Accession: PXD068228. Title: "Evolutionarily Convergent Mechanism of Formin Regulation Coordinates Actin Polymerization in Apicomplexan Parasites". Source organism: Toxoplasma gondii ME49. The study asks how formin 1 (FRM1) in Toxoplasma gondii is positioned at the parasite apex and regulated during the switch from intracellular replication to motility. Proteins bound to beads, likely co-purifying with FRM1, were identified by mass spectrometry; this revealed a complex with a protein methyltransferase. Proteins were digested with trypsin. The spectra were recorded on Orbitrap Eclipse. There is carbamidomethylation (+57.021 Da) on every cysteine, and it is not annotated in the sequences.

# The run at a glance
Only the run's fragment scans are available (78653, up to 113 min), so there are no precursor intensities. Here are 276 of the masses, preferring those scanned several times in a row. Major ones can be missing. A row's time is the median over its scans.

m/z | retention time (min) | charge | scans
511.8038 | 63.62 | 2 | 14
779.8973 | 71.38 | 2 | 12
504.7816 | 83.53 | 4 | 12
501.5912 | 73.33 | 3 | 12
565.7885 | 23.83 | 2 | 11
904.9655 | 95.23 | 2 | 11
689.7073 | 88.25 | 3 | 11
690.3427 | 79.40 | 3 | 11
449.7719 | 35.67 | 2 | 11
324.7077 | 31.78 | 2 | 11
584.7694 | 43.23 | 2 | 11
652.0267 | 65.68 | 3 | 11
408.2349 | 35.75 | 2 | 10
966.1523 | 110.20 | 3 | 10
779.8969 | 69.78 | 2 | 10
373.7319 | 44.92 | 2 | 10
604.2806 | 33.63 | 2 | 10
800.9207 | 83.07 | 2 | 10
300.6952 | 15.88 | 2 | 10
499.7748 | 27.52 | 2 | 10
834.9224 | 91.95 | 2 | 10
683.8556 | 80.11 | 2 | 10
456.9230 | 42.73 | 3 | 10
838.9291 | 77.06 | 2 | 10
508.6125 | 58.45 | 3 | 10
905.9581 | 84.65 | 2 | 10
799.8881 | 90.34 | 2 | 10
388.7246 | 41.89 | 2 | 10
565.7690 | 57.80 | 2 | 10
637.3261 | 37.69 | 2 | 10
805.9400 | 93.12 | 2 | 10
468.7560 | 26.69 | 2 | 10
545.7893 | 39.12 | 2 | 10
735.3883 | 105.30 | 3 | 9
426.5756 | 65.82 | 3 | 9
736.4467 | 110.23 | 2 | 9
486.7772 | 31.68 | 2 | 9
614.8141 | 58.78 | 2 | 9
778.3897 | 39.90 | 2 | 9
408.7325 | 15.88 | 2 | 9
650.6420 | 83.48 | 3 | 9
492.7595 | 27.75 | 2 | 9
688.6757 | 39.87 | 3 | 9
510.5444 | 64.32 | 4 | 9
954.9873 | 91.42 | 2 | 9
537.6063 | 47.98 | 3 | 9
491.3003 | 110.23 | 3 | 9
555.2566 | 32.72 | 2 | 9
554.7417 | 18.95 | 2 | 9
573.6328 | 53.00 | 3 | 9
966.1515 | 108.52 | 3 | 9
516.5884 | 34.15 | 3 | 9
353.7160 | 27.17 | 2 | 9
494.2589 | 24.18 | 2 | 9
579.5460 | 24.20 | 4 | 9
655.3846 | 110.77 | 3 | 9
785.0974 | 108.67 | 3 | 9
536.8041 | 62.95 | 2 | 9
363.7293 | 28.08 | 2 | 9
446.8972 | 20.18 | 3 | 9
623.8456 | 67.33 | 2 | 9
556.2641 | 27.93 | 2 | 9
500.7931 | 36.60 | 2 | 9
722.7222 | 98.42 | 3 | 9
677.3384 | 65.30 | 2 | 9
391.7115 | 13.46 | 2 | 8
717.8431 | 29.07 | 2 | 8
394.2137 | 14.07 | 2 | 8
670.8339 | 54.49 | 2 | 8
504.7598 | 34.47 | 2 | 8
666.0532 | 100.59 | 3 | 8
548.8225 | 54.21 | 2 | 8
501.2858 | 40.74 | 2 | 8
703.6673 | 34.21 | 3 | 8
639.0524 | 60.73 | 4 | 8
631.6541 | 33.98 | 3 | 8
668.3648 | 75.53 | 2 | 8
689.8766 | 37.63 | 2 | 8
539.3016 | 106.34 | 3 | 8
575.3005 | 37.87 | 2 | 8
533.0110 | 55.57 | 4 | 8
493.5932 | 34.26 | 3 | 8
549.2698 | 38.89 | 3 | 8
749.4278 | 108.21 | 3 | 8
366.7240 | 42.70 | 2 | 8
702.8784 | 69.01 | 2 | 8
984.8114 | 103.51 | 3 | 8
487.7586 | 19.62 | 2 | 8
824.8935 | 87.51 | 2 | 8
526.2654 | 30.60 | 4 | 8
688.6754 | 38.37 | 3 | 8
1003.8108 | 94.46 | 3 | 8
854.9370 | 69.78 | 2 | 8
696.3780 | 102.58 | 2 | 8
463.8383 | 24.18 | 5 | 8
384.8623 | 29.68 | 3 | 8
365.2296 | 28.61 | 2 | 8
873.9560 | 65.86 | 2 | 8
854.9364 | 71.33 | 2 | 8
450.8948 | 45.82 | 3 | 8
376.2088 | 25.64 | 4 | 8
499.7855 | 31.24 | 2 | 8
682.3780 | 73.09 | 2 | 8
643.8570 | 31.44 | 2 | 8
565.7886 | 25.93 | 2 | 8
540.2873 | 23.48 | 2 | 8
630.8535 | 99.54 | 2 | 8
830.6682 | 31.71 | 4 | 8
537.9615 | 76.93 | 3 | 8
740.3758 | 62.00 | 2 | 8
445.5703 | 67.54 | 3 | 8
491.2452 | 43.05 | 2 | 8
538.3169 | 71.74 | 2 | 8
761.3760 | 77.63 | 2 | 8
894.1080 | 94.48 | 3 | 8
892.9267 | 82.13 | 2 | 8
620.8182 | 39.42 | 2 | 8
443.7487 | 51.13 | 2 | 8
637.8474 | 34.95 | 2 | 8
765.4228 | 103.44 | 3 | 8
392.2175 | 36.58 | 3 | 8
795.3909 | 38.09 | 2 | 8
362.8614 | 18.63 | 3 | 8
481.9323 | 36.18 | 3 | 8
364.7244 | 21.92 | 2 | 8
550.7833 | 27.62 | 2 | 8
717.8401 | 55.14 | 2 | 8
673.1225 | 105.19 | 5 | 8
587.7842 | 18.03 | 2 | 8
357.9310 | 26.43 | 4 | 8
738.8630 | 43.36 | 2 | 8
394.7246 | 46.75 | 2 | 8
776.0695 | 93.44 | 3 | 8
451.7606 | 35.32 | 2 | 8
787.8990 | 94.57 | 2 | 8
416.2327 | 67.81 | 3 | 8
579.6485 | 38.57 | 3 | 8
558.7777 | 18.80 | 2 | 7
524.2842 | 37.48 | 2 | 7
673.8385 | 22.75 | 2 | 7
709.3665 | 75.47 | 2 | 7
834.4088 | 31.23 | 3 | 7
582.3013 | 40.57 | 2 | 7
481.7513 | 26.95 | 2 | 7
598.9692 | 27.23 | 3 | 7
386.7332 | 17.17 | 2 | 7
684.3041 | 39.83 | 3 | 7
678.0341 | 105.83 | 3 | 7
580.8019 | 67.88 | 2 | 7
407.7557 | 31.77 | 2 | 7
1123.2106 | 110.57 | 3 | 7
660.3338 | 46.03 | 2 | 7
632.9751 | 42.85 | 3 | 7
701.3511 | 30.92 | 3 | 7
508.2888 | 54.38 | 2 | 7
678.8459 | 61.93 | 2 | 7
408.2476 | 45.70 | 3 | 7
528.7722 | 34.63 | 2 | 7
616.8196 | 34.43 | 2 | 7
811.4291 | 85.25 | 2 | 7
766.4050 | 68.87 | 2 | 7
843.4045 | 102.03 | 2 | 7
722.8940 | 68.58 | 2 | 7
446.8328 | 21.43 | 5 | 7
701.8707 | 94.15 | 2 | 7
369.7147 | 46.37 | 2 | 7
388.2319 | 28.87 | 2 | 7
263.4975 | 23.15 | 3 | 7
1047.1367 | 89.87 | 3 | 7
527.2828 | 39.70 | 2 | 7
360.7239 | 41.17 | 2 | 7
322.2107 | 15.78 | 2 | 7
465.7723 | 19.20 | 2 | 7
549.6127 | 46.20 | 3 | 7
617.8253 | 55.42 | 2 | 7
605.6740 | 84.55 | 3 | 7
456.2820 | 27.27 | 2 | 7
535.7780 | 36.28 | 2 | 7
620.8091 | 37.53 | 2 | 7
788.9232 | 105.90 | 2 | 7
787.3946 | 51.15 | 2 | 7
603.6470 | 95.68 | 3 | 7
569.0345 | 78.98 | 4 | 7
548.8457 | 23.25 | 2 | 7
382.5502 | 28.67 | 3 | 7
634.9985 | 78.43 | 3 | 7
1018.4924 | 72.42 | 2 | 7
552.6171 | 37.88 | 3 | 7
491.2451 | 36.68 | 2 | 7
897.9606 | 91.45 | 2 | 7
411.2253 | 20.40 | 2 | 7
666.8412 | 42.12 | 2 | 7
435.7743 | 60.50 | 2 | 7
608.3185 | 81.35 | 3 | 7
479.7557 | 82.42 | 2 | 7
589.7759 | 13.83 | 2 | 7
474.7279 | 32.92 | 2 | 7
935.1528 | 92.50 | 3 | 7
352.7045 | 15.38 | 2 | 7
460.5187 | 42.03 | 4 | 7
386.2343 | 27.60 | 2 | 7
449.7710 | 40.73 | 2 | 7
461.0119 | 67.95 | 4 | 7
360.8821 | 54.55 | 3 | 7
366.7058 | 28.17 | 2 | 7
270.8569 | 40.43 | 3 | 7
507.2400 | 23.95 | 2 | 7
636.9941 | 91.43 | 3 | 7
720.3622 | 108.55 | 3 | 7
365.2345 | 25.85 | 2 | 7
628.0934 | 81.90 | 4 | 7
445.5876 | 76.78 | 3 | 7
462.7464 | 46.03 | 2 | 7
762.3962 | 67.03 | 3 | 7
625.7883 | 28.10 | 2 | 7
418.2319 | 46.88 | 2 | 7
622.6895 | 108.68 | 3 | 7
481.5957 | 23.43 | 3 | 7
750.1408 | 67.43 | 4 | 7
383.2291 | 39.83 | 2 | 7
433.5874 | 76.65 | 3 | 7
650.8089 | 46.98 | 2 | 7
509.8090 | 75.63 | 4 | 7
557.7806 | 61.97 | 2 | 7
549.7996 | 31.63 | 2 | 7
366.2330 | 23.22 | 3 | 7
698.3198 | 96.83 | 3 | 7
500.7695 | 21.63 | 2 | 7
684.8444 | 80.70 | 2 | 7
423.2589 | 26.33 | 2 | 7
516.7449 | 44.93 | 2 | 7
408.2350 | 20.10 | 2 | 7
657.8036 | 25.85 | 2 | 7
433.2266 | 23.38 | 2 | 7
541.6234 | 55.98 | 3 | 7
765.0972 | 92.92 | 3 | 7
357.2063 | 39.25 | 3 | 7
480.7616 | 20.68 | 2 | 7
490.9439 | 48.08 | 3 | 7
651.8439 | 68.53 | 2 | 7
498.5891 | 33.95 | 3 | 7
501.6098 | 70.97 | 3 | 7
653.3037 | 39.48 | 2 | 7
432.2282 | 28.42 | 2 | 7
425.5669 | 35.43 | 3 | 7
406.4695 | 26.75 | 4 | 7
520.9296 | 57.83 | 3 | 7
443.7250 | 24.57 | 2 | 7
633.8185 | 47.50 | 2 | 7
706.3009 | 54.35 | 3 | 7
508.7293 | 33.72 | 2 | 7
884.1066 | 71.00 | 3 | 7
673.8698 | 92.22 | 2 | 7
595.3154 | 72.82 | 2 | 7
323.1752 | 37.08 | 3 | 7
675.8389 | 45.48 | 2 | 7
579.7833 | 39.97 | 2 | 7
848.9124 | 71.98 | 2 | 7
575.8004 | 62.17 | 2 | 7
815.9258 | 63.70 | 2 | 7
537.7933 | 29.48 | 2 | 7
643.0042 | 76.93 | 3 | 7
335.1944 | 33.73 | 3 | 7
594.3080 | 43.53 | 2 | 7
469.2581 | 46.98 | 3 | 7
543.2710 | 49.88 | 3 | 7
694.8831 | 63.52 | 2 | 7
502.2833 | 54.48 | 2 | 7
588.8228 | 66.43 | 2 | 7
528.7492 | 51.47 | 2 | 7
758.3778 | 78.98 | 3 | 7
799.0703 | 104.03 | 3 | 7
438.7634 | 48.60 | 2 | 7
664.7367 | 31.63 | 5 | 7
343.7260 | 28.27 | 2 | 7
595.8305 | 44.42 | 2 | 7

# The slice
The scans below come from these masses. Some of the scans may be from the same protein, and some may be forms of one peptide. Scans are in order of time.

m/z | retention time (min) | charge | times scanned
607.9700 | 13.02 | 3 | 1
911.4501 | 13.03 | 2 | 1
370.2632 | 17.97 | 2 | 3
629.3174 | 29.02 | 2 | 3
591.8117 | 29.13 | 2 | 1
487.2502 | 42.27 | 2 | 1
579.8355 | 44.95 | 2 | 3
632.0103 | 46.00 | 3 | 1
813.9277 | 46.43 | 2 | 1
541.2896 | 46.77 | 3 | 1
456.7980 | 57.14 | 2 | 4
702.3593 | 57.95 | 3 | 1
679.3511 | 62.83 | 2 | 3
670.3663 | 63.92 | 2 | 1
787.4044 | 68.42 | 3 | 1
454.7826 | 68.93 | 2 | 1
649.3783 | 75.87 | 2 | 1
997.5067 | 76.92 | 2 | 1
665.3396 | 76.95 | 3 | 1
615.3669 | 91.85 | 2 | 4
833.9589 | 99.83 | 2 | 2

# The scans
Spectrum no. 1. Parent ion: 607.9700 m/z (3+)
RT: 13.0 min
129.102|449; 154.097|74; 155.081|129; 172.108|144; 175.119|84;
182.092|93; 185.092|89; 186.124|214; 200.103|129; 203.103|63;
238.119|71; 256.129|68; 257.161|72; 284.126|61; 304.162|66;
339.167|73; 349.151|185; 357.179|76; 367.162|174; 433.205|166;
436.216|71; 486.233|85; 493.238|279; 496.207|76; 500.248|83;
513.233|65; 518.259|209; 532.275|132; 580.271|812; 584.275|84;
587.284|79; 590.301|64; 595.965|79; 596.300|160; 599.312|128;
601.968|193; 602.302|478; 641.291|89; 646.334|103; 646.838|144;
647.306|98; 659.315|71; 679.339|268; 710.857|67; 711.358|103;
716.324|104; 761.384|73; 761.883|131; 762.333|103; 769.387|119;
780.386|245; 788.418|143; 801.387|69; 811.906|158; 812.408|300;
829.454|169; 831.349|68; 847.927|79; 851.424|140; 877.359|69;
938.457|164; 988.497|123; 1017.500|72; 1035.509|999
Sequence: QATTEAGKPSATVSGSSSR 0.99
Peaks accounted for: 175.12 [y1 +R] | 436.22 [y4 +SSS] | 493.24 [y5 +G] | 580.27 [y6 +S] | 679.34 [y7 +V] | 780.39 [y8 +T] | 851.42 [y9 +A] | 938.46 [y10 +S] | 1035.51 [y11 +P] | 518.26 [y11^2] | 646.33 [y14^2 +AGK] | 710.86 [y15^2 +E] | 761.38 [y16^2 +T] | 811.91 [y17^2 +T] | 200.10 [b2 +QA] | 238.12 [y5-18^2] | 1017.50 [y11-18] | 182.09 [b2-18] | 284.13 [b3-17] | 513.23 [b5-18] | 584.28 [b6-18] | 641.29 [b7-18] | 769.39 [b8-18] | 172.11 [a2] | 601.97 [prec-18^3] | 185.09 [int. PS] | 186.12 [int. GK] | 203.10 [int. TT] | 256.13 [int. PSA] | 257.16 [int. AGK] | 357.18 [int. PSAT] | 646.84 [y14^2 isotope] | 711.36 [y15^2 isotope] | 761.88 [y16^2 isotope] | 812.41 [y17^2 isotope]

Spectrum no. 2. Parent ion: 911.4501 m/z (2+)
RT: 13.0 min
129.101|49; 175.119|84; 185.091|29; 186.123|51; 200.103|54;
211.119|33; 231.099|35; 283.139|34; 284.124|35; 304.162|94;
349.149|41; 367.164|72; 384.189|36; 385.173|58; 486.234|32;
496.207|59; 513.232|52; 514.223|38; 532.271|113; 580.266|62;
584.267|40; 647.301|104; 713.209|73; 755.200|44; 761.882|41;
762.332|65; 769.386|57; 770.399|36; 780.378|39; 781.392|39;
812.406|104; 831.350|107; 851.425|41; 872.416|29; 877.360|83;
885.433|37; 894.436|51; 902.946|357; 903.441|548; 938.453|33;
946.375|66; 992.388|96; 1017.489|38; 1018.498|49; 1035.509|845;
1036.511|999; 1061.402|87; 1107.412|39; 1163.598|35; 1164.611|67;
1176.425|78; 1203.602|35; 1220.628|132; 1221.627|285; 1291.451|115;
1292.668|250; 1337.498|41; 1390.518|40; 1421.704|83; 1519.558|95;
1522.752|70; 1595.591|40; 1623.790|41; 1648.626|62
Same neutral mass as scan 1, in a different charge state and at about the same time. The peaks in common include scan 1's b2, y1, y6, y8, y9, y10 and y11.
Sequence: QATTEAGKPSATVSGSSSR 0.99
Peaks accounted for: 175.12 [y1 +R] | 580.27 [y6] | 780.38 [y8 +TV] | 851.43 [y9 +A] | 938.45 [y10 +S] | 1035.51 [y11 +P] | 1163.60 [y12 +K] | 1220.63 [y13 +G] | 200.10 [b2 +QA] | 486.23 [b10^2] | 1017.49 [y11-18] | 1203.60 [y13-17] | 283.14 [b3-18] | 284.12 [b3-17] | 384.19 [b4-18] | 385.17 [b4-17] | 513.23 [b5-18] | 514.22 [b5-17] | 584.27 [b6-18] | 769.39 [b8-18] | 902.95 [prec-17^2] | 903.44 [prec-17^2 isotope] | 1036.51 [y11 isotope]

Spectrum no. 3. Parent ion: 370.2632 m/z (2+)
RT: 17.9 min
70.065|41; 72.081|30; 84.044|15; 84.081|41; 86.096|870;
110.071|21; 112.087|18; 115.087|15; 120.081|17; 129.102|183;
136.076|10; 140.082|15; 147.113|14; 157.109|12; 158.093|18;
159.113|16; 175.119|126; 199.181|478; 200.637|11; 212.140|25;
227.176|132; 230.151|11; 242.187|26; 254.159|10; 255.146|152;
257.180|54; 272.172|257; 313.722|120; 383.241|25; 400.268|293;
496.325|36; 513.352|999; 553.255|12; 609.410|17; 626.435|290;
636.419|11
Sequence: no peptide assigned

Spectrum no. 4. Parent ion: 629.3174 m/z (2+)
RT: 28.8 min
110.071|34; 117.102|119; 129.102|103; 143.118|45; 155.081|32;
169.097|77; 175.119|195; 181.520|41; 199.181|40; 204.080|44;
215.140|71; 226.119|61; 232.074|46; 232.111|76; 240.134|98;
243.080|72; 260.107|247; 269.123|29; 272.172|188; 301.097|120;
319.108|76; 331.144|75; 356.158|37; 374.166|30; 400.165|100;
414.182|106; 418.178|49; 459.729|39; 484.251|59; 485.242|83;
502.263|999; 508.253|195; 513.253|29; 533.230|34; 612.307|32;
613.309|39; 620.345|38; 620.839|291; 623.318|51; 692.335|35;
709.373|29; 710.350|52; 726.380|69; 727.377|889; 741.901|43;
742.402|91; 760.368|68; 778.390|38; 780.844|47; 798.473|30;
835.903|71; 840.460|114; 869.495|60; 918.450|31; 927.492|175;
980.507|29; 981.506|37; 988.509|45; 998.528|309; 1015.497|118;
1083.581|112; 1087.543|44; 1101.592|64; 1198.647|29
Sequence: VCASLPQPGNSK 0.90
Peaks accounted for: 502.26 [y5] | 727.38 [y7 +PQ] | 840.46 [y8 +L] | 927.49 [y9 +S] | 998.53 [y10 +A] | 260.11 [b2 +VC] | 331.14 [b3 +A] | 418.18 [b4 +S] | 129.10 [y1-18] | 484.25 [y5-18] | 485.24 [y5-17] | 612.31 [y6-18] | 710.35 [y7-17] | 981.51 [y10-17] | 400.17 [b4-18] | 513.25 [b5-18] | 232.11 [a2] | 155.08 [int. PG] | 204.08 [int. CA-28] | 226.12 [int. PQ] | 232.07 [int. CA] | 269.12 [int. PGN] | 301.10 [int. CAS-18] | 319.11 [int. CAS] | 356.16 [int. PGNS]

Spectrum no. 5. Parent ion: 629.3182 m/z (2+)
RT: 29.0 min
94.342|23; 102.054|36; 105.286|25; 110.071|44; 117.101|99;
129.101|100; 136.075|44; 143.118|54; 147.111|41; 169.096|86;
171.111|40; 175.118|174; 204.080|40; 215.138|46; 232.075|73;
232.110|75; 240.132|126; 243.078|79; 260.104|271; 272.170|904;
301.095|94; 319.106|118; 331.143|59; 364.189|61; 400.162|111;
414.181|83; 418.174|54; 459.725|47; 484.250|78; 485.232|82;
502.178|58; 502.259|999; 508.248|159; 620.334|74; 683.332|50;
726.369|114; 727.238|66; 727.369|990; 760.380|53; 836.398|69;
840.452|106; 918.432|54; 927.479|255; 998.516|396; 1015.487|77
Same precursor as scan 4 and at about the same time. Shared peaks include scan 4's b2, b3, b4, y5, y7, y8, y9 and y10.
Sequence: VCASLPQPGNSK 0.99
Peaks accounted for: 147.11 [y1 +K] | 502.26 [y5] | 727.37 [y7 +PQ] | 364.19 [y7^2] | 840.45 [y8 +L] | 927.48 [y9 +S] | 998.52 [y10 +A] | 260.10 [b2 +VC] | 331.14 [b3 +A] | 418.17 [b4 +S] | 129.10 [y1-18] | 484.25 [y5-18] | 485.23 [y5-17] | 400.16 [b4-18] | 836.40 [b8-17] | 232.11 [a2] | 204.08 [int. CA-28] | 232.08 [int. CA] | 301.10 [int. CAS-18] | 319.11 [int. CAS]

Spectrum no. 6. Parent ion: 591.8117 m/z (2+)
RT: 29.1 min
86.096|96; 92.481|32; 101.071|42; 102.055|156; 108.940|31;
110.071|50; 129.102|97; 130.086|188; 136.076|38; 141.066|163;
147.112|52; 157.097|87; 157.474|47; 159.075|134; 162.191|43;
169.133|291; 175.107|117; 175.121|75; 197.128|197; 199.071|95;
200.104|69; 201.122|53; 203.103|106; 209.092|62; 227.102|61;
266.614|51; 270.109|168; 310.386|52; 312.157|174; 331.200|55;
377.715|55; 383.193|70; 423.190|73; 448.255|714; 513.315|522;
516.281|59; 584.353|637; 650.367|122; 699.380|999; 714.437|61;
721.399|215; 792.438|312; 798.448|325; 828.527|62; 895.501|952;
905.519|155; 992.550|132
Sequence: ASEPVDAPIQR 0.99
Peaks accounted for: 175.12 [y1 +R] | 513.32 [y4 +PIQ] | 584.35 [y5 +A] | 699.38 [y6 +D] | 798.45 [y7 +V] | 895.50 [y8 +P] | 448.26 [y8^2] | 159.08 [b2 +AS] | 141.07 [b2-18] | 270.11 [b3-18] | 169.13 [int. PV-28] | 197.13 [int. PV] | 209.09 [int. EP-18] | 227.10 [int. EP] | 312.16 [int. PVD] | 383.19 [int. PVDA] | 86.10 [imm(L/I)] | 101.07 [imm(Q)] | 102.06 [imm(E)]
Probably mixed in: TTGGTM[Oxidation]DTSLAAYRPSK, charge 3, m/z 591.62; its peaks: 147.11 [y1] | 203.10 [b2] | 331.20 [y3] | 650.37 [y5] | 721.40 [y6] | 792.44 [y7] | 905.52 [y8] | 992.55 [y9]

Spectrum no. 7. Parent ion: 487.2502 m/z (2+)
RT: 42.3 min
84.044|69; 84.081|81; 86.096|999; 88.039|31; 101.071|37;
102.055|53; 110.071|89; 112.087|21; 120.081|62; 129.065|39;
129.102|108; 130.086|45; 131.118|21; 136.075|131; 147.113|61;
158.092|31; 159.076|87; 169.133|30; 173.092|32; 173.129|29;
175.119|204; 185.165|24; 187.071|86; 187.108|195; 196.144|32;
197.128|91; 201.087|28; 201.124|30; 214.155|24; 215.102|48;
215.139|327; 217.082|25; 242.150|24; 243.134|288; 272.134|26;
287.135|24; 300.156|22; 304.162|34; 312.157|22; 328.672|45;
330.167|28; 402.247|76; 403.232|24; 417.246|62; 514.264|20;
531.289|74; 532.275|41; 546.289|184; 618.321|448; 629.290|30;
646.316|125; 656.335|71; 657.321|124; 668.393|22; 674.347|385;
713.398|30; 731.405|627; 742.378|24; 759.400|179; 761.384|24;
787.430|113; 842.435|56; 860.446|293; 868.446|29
Sequence: DAIQELER 0.99
Peaks accounted for: 175.12 [y1 +R] | 304.16 [y2 +E] | 417.25 [y3 +L] | 546.29 [y4 +E] | 674.35 [y5 +Q] | 787.43 [y6 +I] | 187.07 [b2 +DA] | 300.16 [b3 +I] | 158.09 [y1-17] | 287.14 [y2-17] | 656.34 [y5-18] | 657.32 [y5-17] | 328.67 [y5-18^2] | 88.04 [a1] | 159.08 [a2] | 84.04 [imm(E-18)] | 86.10 [imm(L/I)] | 101.07 [imm(Q)] | 102.06 [imm(E)] | 112.09 [imm(R-17)]
Probably mixed in: IEISELNR, charge 2, m/z 487.27; its peaks: 243.13 [b2] | 402.25 [y3] | 531.29 [y4] | 618.32 [y5] | 731.41 [y6] | 860.45 [y7]

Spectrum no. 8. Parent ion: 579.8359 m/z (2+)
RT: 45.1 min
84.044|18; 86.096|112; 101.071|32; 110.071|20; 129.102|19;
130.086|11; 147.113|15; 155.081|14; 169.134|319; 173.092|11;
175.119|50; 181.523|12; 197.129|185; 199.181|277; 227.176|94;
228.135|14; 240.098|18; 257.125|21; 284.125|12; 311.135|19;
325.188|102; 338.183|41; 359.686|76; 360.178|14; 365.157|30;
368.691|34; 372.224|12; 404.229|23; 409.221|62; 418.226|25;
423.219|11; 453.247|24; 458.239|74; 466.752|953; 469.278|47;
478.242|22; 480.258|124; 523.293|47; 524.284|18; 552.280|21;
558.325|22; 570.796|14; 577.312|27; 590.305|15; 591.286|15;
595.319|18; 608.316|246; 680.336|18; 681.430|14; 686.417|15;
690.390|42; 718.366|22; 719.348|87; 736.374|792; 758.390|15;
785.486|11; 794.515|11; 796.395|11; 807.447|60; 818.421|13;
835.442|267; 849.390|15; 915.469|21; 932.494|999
Sequence: LLPVQQAAYR 0.99
Peaks accounted for: 175.12 [y1 +R] | 338.18 [y2 +Y] | 409.22 [y3 +A] | 480.26 [y4 +A] | 608.32 [y5 +Q] | 736.37 [y6 +Q] | 368.69 [y6^2] | 835.44 [y7 +V] | 418.23 [y7^2] | 932.49 [y8 +P] | 466.75 [y8^2] | 523.29 [y9^2 +L] | 227.18 [b2 +LL] | 591.29 [y5-17] | 719.35 [y6-17] | 360.18 [y6-17^2] | 818.42 [y7-17] | 915.47 [y8-17] | 458.24 [y8-17^2] | 199.18 [a2] | 169.13 [int. PV-28] | 197.13 [int. PV] | 228.14 [int. VQ] | 257.13 [int. QQ] | 325.19 [int. PVQ] | 453.25 [int. PVQQ] | 524.28 [int. PVQQA] | 595.32 [int. PVQQAA] | 84.04 [imm(Q-17)] | 86.10 [imm(L/I)] | 101.07 [imm(Q)]

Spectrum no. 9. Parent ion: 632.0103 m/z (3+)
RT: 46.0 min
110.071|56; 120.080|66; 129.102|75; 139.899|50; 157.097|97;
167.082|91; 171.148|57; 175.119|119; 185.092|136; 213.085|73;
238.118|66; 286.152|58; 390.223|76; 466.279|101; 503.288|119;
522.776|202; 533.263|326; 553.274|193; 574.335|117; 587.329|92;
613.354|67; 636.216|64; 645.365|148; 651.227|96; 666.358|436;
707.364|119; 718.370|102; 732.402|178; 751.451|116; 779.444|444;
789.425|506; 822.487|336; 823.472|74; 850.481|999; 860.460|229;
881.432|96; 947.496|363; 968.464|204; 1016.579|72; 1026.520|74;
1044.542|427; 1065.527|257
Sequence: RPSPDLLAPSAGSAATVQR 0.99
Peaks accounted for: 175.12 [y1 +R] | 503.29 [y4 +TVQ] | 574.34 [y5 +A] | 645.37 [y6 +A] | 732.40 [y7 +S] | 789.43 [y8 +G] | 860.46 [y9 +A] | 947.50 [y10 +S] | 1044.54 [y11 +P] | 522.78 [y11^2] | 553.27 [b5] | 666.36 [b6 +L] | 779.44 [b7 +L] | 390.22 [b7^2] | 850.48 [b8 +A] | 286.15 [y2-17] | 751.45 [a7] | 822.49 [a8] | 157.10 [int. PS-28] | 167.08 [int. PS-18] | 185.09 [int. PS]

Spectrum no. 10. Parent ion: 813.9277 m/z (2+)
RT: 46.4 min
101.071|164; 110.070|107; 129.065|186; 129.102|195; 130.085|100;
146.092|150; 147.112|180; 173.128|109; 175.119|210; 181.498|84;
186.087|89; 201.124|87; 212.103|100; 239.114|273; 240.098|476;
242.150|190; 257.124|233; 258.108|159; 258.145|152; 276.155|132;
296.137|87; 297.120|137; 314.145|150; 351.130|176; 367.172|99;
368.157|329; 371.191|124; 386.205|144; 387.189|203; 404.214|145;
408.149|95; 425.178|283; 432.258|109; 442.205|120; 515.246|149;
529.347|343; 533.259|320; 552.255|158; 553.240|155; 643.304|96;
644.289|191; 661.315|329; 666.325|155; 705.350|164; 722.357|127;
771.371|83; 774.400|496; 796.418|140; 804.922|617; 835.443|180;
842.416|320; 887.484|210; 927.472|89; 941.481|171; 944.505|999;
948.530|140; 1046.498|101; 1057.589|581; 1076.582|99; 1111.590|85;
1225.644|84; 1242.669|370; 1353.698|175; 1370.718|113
Sequence: QQQGQLGLLQEQEK 0.99
Peaks accounted for: 147.11 [y1 +K] | 276.16 [y2 +E] | 404.21 [y3 +Q] | 533.26 [y4 +E] | 661.32 [y5 +Q] | 774.40 [y6 +L] | 887.48 [y7 +L] | 944.51 [y8 +G] | 1057.59 [y9 +L] | 1242.67 [y11 +GQ] | 1370.72 [y12 +Q] | 257.12 [b2 +QQ] | 442.21 [b4 +QG] | 129.10 [y1-18] | 130.09 [y1-17] | 258.15 [y2-18] | 386.21 [y3-18] | 387.19 [y3-17] | 515.25 [y4-18] | 643.30 [y5-18] | 644.29 [y5-17] | 927.47 [y8-17] | 1225.64 [y11-17] | 1353.70 [y12-17] | 239.11 [b2-18] | 240.10 [b2-17] | 367.17 [b3-18] | 368.16 [b3-17] | 425.18 [b4-17] | 552.26 [b5-18] | 553.24 [b5-17] | 666.33 [b6-17] | 722.36 [b7-18] | 835.44 [b8-18] | 948.53 [b9-18] | 1076.58 [b10-18] | 101.07 [a1] | 804.92 [prec-18^2] | 186.09 [int. QG] | 242.15 [int. QL] | 258.11 [int. QE] | 314.15 [int. QQG] | 371.19 [int. LQE]

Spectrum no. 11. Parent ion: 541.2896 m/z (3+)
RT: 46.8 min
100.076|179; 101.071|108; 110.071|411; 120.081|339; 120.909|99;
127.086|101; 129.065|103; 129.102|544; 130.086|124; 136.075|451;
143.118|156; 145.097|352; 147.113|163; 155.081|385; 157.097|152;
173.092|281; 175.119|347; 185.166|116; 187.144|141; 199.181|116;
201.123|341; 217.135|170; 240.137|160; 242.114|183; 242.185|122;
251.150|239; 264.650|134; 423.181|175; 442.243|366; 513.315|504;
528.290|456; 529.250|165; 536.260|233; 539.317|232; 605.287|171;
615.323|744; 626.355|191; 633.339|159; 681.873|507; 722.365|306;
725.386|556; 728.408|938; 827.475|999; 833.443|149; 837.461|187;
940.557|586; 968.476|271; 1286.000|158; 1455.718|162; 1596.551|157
Sequence: ATSPGMHLVLSPQQR 0.99
Peaks accounted for: 175.12 [y1 +R] | 528.29 [y4 +PQQ] | 264.65 [y4^2] | 615.32 [y5 +S] | 728.41 [y6 +L] | 827.48 [y7 +V] | 940.56 [y8 +L] | 539.32 [y9^2 +H] | 633.34 [y11^2 +GM] | 681.87 [y12^2 +P] | 725.39 [y13^2 +S] | 173.09 [b2 +AT] | 155.08 [b2-18] | 242.11 [b3-18] | 145.10 [a2] | 201.12 [int. LS] | 251.15 [int. HL] | 423.18 [int. PGMH] | 101.07 [imm(Q)] | 110.07 [imm(H)]

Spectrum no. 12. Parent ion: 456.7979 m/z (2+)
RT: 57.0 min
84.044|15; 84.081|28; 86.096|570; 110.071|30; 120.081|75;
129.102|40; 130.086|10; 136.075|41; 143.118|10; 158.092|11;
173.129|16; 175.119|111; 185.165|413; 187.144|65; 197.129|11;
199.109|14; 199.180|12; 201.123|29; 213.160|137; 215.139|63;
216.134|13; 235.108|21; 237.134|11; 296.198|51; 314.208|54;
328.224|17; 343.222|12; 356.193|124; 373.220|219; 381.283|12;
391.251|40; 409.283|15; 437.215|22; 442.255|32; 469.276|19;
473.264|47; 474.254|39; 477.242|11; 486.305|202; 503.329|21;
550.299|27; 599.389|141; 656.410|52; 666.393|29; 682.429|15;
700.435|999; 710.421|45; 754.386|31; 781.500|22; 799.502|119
Sequence: IVTLLPTR 0.99
Peaks accounted for: 175.12 [y1 +R] | 373.22 [y3 +PT] | 486.31 [y4 +L] | 599.39 [y5 +L] | 700.44 [y6 +T] | 799.50 [y7 +V] | 213.16 [b2 +IV] | 314.21 [b3 +T] | 158.09 [y1-17] | 356.19 [y3-17] | 469.28 [y4-17] | 682.43 [y6-18] | 781.50 [y7-18] | 391.25 [y7-18^2] | 296.20 [b3-18] | 409.28 [b4-18] | 185.17 [a2] | 173.13 [int. VT-28] | 187.14 [int. TL-28] | 197.13 [int. TL-18] | 199.11 [int. PT] | 201.12 [int. VT] | 215.14 [int. TL] | 328.22 [int. TLL] | 86.10 [imm(L/I)]

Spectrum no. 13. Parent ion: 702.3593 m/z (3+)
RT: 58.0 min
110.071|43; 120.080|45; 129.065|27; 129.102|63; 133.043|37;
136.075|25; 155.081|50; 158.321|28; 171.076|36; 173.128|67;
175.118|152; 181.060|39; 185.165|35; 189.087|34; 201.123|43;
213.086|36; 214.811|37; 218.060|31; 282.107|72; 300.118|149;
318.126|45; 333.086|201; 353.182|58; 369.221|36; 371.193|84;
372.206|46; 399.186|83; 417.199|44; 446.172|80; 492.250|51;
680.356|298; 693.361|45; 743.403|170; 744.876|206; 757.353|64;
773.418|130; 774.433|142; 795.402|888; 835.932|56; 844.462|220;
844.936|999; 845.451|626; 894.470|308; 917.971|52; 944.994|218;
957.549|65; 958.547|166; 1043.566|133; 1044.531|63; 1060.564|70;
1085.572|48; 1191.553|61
Sequence: ESTVVTECRPEILVTSER 0.99
Peaks accounted for: 175.12 [y1 +R] | 1043.57 [y9] | 680.36 [y11^2 +CR] | 744.88 [y12^2 +E] | 795.40 [y13^2 +T] | 844.94 [y14^2 +V] | 894.47 [y15^2 +V] | 944.99 [y16^2 +T] | 318.13 [b3 +EST] | 417.20 [b4 +V] | 835.93 [y14-18^2] | 300.12 [b3-18] | 399.19 [b4-18] | 189.09 [a2] | 173.13 [int. TV-28] | 201.12 [int. TV] | 133.04 [imm(C(cam))]

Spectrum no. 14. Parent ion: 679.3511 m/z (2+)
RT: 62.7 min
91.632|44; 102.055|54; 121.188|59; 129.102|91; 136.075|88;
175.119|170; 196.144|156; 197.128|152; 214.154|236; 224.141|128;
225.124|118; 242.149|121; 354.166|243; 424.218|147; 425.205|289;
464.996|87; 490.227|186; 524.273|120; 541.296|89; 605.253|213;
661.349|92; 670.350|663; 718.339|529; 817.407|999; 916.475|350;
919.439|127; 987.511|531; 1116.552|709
Sequence: QLEAVVLDEADR 0.99
Peaks accounted for: 175.12 [y1 +R] | 490.23 [y4 +EAD] | 605.25 [y5 +D] | 718.34 [y6 +L] | 817.41 [y7 +V] | 916.48 [y8 +V] | 987.51 [y9 +A] | 1116.55 [y10 +E] | 242.15 [b2 +QL] | 541.30 [b5 +EAV] | 224.14 [b2-18] | 225.12 [b2-17] | 354.17 [b3-17] | 424.22 [b4-18] | 425.21 [b4-17] | 524.27 [b5-17] | 214.15 [a2] | 670.35 [prec-18^2] | 102.06 [imm(E)]

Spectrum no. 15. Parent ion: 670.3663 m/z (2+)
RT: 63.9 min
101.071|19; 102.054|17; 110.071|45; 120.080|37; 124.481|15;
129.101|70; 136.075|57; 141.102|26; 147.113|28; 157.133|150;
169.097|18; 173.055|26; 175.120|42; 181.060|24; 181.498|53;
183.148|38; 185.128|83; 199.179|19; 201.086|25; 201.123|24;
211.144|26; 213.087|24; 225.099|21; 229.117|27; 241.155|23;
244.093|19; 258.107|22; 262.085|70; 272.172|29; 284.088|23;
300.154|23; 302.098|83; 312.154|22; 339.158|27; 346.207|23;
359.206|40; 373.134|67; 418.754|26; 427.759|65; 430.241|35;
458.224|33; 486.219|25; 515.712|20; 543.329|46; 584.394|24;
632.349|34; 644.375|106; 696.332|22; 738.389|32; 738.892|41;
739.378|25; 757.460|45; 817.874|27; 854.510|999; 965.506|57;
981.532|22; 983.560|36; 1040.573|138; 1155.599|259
Sequence: ALDGEPLTLASPR 0.99
Peaks accounted for: 175.12 [y1 +R] | 272.17 [y2 +P] | 359.21 [y3 +S] | 430.24 [y4 +A] | 543.33 [y5 +L] | 644.38 [y6 +T] | 757.46 [y7 +L] | 854.51 [y8 +P] | 427.76 [y8^2] | 983.56 [y9 +E] | 1040.57 [y10 +G] | 1155.60 [y11 +D] | 185.13 [b2 +AL] | 300.15 [b3 +D] | 486.22 [b5 +GE] | 981.53 [b10] | 418.75 [y8-18^2] | 157.13 [a2] | 458.22 [a5] | 173.06 [int. DG] | 183.15 [int. PL-28] | 201.12 [int. LD-28] | 211.14 [int. PL] | 229.12 [int. LD] | 284.09 [int. DGE-18] | 302.10 [int. DGE] | 102.05 [imm(E)]

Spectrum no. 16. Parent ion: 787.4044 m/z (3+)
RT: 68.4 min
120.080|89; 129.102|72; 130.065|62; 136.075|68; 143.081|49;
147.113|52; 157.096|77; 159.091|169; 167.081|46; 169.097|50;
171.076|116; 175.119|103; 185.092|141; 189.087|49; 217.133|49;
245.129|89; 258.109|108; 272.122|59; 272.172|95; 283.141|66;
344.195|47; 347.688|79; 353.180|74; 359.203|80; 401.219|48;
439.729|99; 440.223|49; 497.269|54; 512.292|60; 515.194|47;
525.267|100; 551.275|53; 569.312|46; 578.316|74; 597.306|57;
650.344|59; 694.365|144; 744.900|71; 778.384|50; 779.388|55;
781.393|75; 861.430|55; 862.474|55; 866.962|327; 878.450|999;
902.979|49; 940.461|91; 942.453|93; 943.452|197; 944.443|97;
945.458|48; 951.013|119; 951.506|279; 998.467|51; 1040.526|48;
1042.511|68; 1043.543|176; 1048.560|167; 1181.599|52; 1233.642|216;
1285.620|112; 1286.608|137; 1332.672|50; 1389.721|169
Sequence: TSSPSPAPFVGVGQGLPSPTHSPR 0.99
Peaks accounted for: 175.12 [y1 +R] | 272.17 [y2 +P] | 359.20 [y3 +S] | 597.31 [y5 +TH] | 694.37 [y6 +P] | 347.69 [y6^2] | 781.39 [y7 +S] | 878.45 [y8 +P] | 439.73 [y8^2] | 1048.56 [y10 +GL] | 1233.64 [y12 +GQ] | 1389.72 [y14 +GV] | 744.90 [y15^2 +V] | 866.96 [y17^2 +PF] | 951.01 [y19^2 +PA] | 189.09 [b2 +TS] | 861.43 [y8-17] | 171.08 [b2-18] | 258.11 [b3-18] | 129.10 [int. VG-28] | 157.10 [int. VG] | 167.08 [int. SP-18] | 169.10 [int. PA] | 185.09 [int. SP] | 217.13 [int. PF-28] | 245.13 [int. PF] | 272.12 [int. SSP] | 344.20 [int. PFV] | 353.18 [int. PSPA] | 401.22 [int. PFVG] | 512.29 [int. PAPFV] | 569.31 [int. PAPFVG] | 120.08 [imm(F)]

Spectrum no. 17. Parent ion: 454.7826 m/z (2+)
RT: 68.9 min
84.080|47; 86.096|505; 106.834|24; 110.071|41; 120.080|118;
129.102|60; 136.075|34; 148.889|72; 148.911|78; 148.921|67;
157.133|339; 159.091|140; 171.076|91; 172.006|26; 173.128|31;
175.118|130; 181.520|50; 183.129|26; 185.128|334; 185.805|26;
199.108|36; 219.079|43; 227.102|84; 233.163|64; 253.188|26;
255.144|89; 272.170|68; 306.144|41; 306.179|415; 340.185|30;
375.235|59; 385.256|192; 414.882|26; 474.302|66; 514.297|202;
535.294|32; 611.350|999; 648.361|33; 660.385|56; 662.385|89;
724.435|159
Sequence: ALLPELPR 0.99
Peaks accounted for: 175.12 [y1 +R] | 272.17 [y2 +P] | 385.26 [y3 +L] | 514.30 [y4 +E] | 611.35 [y5 +P] | 306.18 [y5^2] | 724.44 [y6 +L] | 185.13 [b2 +AL] | 255.14 [y2-17] | 157.13 [a2] | 199.11 [int. PE-28] | 227.10 [int. PE] | 340.19 [int. LPE] | 86.10 [imm(L/I)]

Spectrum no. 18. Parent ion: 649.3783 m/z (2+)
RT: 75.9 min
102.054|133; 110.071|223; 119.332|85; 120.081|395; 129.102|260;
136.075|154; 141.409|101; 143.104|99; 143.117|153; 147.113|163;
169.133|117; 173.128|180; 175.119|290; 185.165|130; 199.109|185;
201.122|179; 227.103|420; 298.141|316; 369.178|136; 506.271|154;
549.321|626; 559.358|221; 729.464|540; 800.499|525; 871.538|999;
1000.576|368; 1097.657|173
Sequence: LSPEAAGLALSIR 0.99
Peaks accounted for: 175.12 [y1 +R] | 559.36 [y5] | 729.46 [y7 +GL] | 800.50 [y8 +A] | 871.54 [y9 +A] | 1000.58 [y10 +E] | 549.32 [y11^2 +P] | 201.12 [b2 +LS] | 173.13 [a2] | 199.11 [int. PE-28] | 227.10 [int. PE] | 298.14 [int. PEA] | 369.18 [int. PEAA] | 102.05 [imm(E)]

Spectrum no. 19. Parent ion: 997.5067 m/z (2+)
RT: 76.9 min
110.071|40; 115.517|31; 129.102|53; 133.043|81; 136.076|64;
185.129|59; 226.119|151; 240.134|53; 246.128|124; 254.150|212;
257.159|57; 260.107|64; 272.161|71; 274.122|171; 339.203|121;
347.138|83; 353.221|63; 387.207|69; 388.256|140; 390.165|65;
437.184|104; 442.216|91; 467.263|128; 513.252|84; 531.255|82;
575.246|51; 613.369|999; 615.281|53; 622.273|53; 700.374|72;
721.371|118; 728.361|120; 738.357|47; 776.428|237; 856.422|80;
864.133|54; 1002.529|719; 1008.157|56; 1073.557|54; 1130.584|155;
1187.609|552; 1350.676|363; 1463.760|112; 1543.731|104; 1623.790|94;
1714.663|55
Sequence: LASVCLYGGAPEYPQLQK 0.99
Peaks accounted for: 388.26 [y3 +LQK] | 613.37 [y5 +PQ] | 776.43 [y6 +Y] | 1002.53 [y8 +PE] | 1073.56 [y9 +A] | 1130.58 [y10 +G] | 1187.61 [y11 +G] | 1350.68 [y12 +Y] | 1463.76 [y13 +L] | 1623.79 [y14 +C] | 185.13 [b2 +LA] | 272.16 [b3 +S] | 531.26 [b5 +VC] | 129.10 [y1-18] | 254.15 [b3-18] | 353.22 [b4-18] | 513.25 [b5-18] | 226.12 [int. PQ] | 246.13 [int. CL-28] | 260.11 [int. VC] | 274.12 [int. CL] | 339.20 [int. PQL] | 347.14 [int. SVC] | 390.17 [int. PEY] | 437.18 [int. CLY] | 467.26 [int. PQLQ] | 615.28 [int. PEYPQ] | 728.36 [int. PEYPQL] | 133.04 [imm(C(cam))] | 136.08 [imm(Y)]

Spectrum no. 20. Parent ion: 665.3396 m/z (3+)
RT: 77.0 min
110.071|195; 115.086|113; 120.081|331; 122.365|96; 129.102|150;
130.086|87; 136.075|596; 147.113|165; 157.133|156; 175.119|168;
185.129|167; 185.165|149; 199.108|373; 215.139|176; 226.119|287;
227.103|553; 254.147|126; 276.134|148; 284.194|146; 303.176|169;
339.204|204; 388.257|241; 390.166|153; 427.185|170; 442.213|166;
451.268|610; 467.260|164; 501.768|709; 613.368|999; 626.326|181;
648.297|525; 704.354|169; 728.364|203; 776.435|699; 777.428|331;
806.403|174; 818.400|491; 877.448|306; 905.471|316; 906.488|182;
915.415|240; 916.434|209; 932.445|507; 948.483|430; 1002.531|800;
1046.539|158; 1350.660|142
The same neutral mass as scan 19, at another charge and at about the same time. The peaks in common include scan 19's b2, y3, y5, y6, y8 and y12.
Sequence: LASVCLYGGAPEYPQLQK 0.90
Peaks accounted for: 147.11 [y1 +K] | 388.26 [y3 +LQ] | 613.37 [y5 +PQ] | 776.44 [y6 +Y] | 905.47 [y7 +E] | 1002.53 [y8 +P] | 501.77 [y8^2] | 1350.66 [y12] | 185.13 [b2 +LA] | 129.10 [y1-18] | 130.09 [y1-17] | 932.45 [y17-17^2] | 254.15 [b3-18] | 626.33 [b6-18] | 157.13 [a2] | 199.11 [int. PE-28] | 226.12 [int. PQ] | 227.10 [int. PE] | 339.20 [int. PQL] | 390.17 [int. PEY] | 467.26 [int. PQLQ] | 728.36 [int. PEYPQL] | 136.08 [imm(Y)]

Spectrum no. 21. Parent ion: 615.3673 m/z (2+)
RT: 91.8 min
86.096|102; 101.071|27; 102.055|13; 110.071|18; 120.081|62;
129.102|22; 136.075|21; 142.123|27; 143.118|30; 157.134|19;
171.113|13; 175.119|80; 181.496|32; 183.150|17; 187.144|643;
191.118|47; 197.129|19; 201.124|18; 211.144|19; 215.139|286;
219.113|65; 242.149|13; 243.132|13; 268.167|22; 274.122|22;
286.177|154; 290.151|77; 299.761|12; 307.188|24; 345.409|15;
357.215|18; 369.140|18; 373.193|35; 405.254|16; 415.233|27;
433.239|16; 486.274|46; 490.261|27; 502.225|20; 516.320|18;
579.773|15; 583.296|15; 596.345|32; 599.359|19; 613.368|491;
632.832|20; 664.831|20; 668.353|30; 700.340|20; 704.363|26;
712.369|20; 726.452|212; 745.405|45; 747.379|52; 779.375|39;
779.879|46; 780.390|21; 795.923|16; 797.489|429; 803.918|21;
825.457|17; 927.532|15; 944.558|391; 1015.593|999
Sequence: TIAFALPLVER 0.99
Peaks accounted for: 175.12 [y1 +R] | 516.32 [y4 +LVE] | 613.37 [y5 +P] | 307.19 [y5^2] | 726.45 [y6 +L] | 797.49 [y7 +A] | 944.56 [y8 +F] | 1015.59 [y9 +A] | 215.14 [b2 +TI] | 286.18 [b3 +A] | 596.35 [y5-17] | 927.53 [y8-17] | 197.13 [b2-18] | 268.17 [b3-18] | 415.23 [b4-18] | 486.27 [b5-18] | 599.36 [b6-18] | 187.14 [a2] | 183.15 [int. LP-28] | 191.12 [int. AF-28] | 211.14 [int. LP] | 219.11 [int. AF] | 290.15 [int. AFA] | 86.10 [imm(L/I)] | 102.06 [imm(E)] | 120.08 [imm(F)]

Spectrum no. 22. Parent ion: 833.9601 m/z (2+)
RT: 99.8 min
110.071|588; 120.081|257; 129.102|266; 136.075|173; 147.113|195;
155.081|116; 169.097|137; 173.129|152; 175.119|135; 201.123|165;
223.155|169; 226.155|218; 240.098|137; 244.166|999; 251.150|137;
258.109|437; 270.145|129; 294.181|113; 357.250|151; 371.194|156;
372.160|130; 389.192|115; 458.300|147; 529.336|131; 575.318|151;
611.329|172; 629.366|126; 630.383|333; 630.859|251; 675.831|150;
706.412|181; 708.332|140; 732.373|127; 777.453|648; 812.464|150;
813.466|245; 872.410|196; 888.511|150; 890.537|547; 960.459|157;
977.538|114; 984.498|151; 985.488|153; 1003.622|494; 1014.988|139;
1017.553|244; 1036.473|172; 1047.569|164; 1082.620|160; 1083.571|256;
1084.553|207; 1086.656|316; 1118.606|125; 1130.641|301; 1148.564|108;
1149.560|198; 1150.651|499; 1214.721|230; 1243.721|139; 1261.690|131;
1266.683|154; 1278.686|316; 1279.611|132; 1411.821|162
Sequence: TSSLQM[Oxidation]LLFTATLPK 0.99
Peaks accounted for: 147.11 [y1 +K] | 244.17 [y2 +P] | 357.25 [y3 +L] | 458.30 [y4 +T] | 529.34 [y5 +A] | 630.38 [y6 +T] | 777.45 [y7 +F] | 890.54 [y8 +L] | 1003.62 [y9 +L] | 1150.65 [y10 +M[Oxidation]] | 129.10 [y1-18] | 226.16 [y2-18] | 1086.66 [y10-64] | 1214.72 [y11-64] | 1261.69 [y11-17] | 630.86 [y11-18^2] | 258.11 [b3-18] | 371.19 [b4-18] | 120.08 [imm(F)]

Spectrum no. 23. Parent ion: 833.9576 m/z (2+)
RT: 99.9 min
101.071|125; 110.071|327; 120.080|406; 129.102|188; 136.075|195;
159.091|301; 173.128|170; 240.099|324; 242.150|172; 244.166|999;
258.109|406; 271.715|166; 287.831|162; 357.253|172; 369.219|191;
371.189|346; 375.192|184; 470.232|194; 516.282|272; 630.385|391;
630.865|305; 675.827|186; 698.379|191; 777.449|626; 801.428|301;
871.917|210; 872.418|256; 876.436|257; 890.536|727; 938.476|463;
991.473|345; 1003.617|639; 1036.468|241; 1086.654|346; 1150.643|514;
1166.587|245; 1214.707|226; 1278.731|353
The same precursor as scan 22 and at about the same time. Recurring here: that scan's y2, y3, y6, y7, y8, y9 and y10.
Sequence: TSSLQM[Oxidation]LLFTATLPK 0.99
Peaks accounted for: 244.17 [y2 +PK] | 357.25 [y3 +L] | 630.39 [y6 +TAT] | 777.45 [y7 +F] | 890.54 [y8 +L] | 1003.62 [y9 +L] | 1150.64 [y10 +M[Oxidation]] | 1278.73 [y11 +Q] | 129.10 [y1-18] | 1086.65 [y10-64] | 630.87 [y11-18^2] | 258.11 [b3-18] | 371.19 [b4-18] | 242.15 [int. LQ] | 101.07 [imm(Q)] | 120.08 [imm(F)]

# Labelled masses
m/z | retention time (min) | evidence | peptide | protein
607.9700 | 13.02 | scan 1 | QATTEAGKPSATVSGSSSR | DEAD/DEAH box helicase domain-containing protein (A0A125YHN4)
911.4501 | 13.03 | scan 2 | QATTEAGKPSATVSGSSSR | DEAD/DEAH box helicase domain-containing protein (A0A125YHN4)
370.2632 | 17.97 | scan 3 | unlabelled | -
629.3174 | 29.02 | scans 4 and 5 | VCASLPQPGNSK | DEAD/DEAH box helicase domain-containing protein (A0A125YHN4)
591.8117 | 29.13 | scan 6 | ASEPVDAPIQR | Uncharacterized protein (S8GFE9)
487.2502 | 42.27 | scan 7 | DAIQELER | Uncharacterized protein (S8GFE9)
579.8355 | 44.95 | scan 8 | LLPVQQAAYR | DEAD/DEAH box helicase domain-containing protein (A0A125YHN4)
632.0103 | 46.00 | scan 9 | RPSPDLLAPSAGSAATVQR | Uncharacterized protein (S8GFE9)
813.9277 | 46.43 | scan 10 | QQQGQLGLLQEQEK | Uncharacterized protein (S8GFE9)
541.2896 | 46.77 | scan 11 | ATSPGMHLVLSPQQR | Uncharacterized protein (S8GFE9)
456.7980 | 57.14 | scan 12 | IVTLLPTR | DEAD/DEAH box helicase domain-containing protein (A0A125YHN4)
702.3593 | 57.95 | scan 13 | ESTVVTECRPEILVTSER | Uncharacterized protein (S8GFE9)
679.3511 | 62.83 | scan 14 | QLEAVVLDEADR | DEAD/DEAH box helicase domain-containing protein (A0A125YHN4)
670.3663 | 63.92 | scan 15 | ALDGEPLTLASPR | Uncharacterized protein (S8GFE9)
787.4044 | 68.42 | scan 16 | TSSPSPAPFVGVGQGLPSPTHSPR | Uncharacterized protein (S8GFE9)
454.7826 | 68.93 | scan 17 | ALLPELPR | Uncharacterized protein (S8GFE9)
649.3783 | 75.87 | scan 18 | LSPEAAGLALSIR | Uncharacterized protein (S8GFE9)
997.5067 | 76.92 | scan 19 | LASVCLYGGAPEYPQLQK | DEAD/DEAH box helicase domain-containing protein (A0A125YHN4)
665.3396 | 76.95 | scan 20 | LASVCLYGGAPEYPQLQK | DEAD/DEAH box helicase domain-containing protein (A0A125YHN4)
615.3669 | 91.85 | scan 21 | TIAFALPLVER | DEAD/DEAH box helicase domain-containing protein (A0A125YHN4)
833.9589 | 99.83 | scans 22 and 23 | TSSLQM[Oxidation]LLFTATLPK | DEAD/DEAH box helicase domain-containing protein (A0A125YHN4)

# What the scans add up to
- Scans 1, 2, 4, 5, 8, 12, 14, 19, 20, 21, 22 and 23: 8 peptides of DEAD/DEAH box helicase domain-containing protein (TGME49_309570, A0A125YHN4). These scans cover residues 50-68, 138-147, 166-188, 193-200, 218-235, 263-274 and 303-317 of its 840 residues.
- Scans 6, 7, 9, 10, 11, 13, 15, 16, 17 and 18: 10 peptides of Uncharacterized protein (TGME49_244470, S8GFE9). These scans cover residues 155-172, 504-522, 531-545, 560-567, 843-856, 916-923, 935-958, 963-975, 2285-2297 and 2577-2587 of its 2595 residues.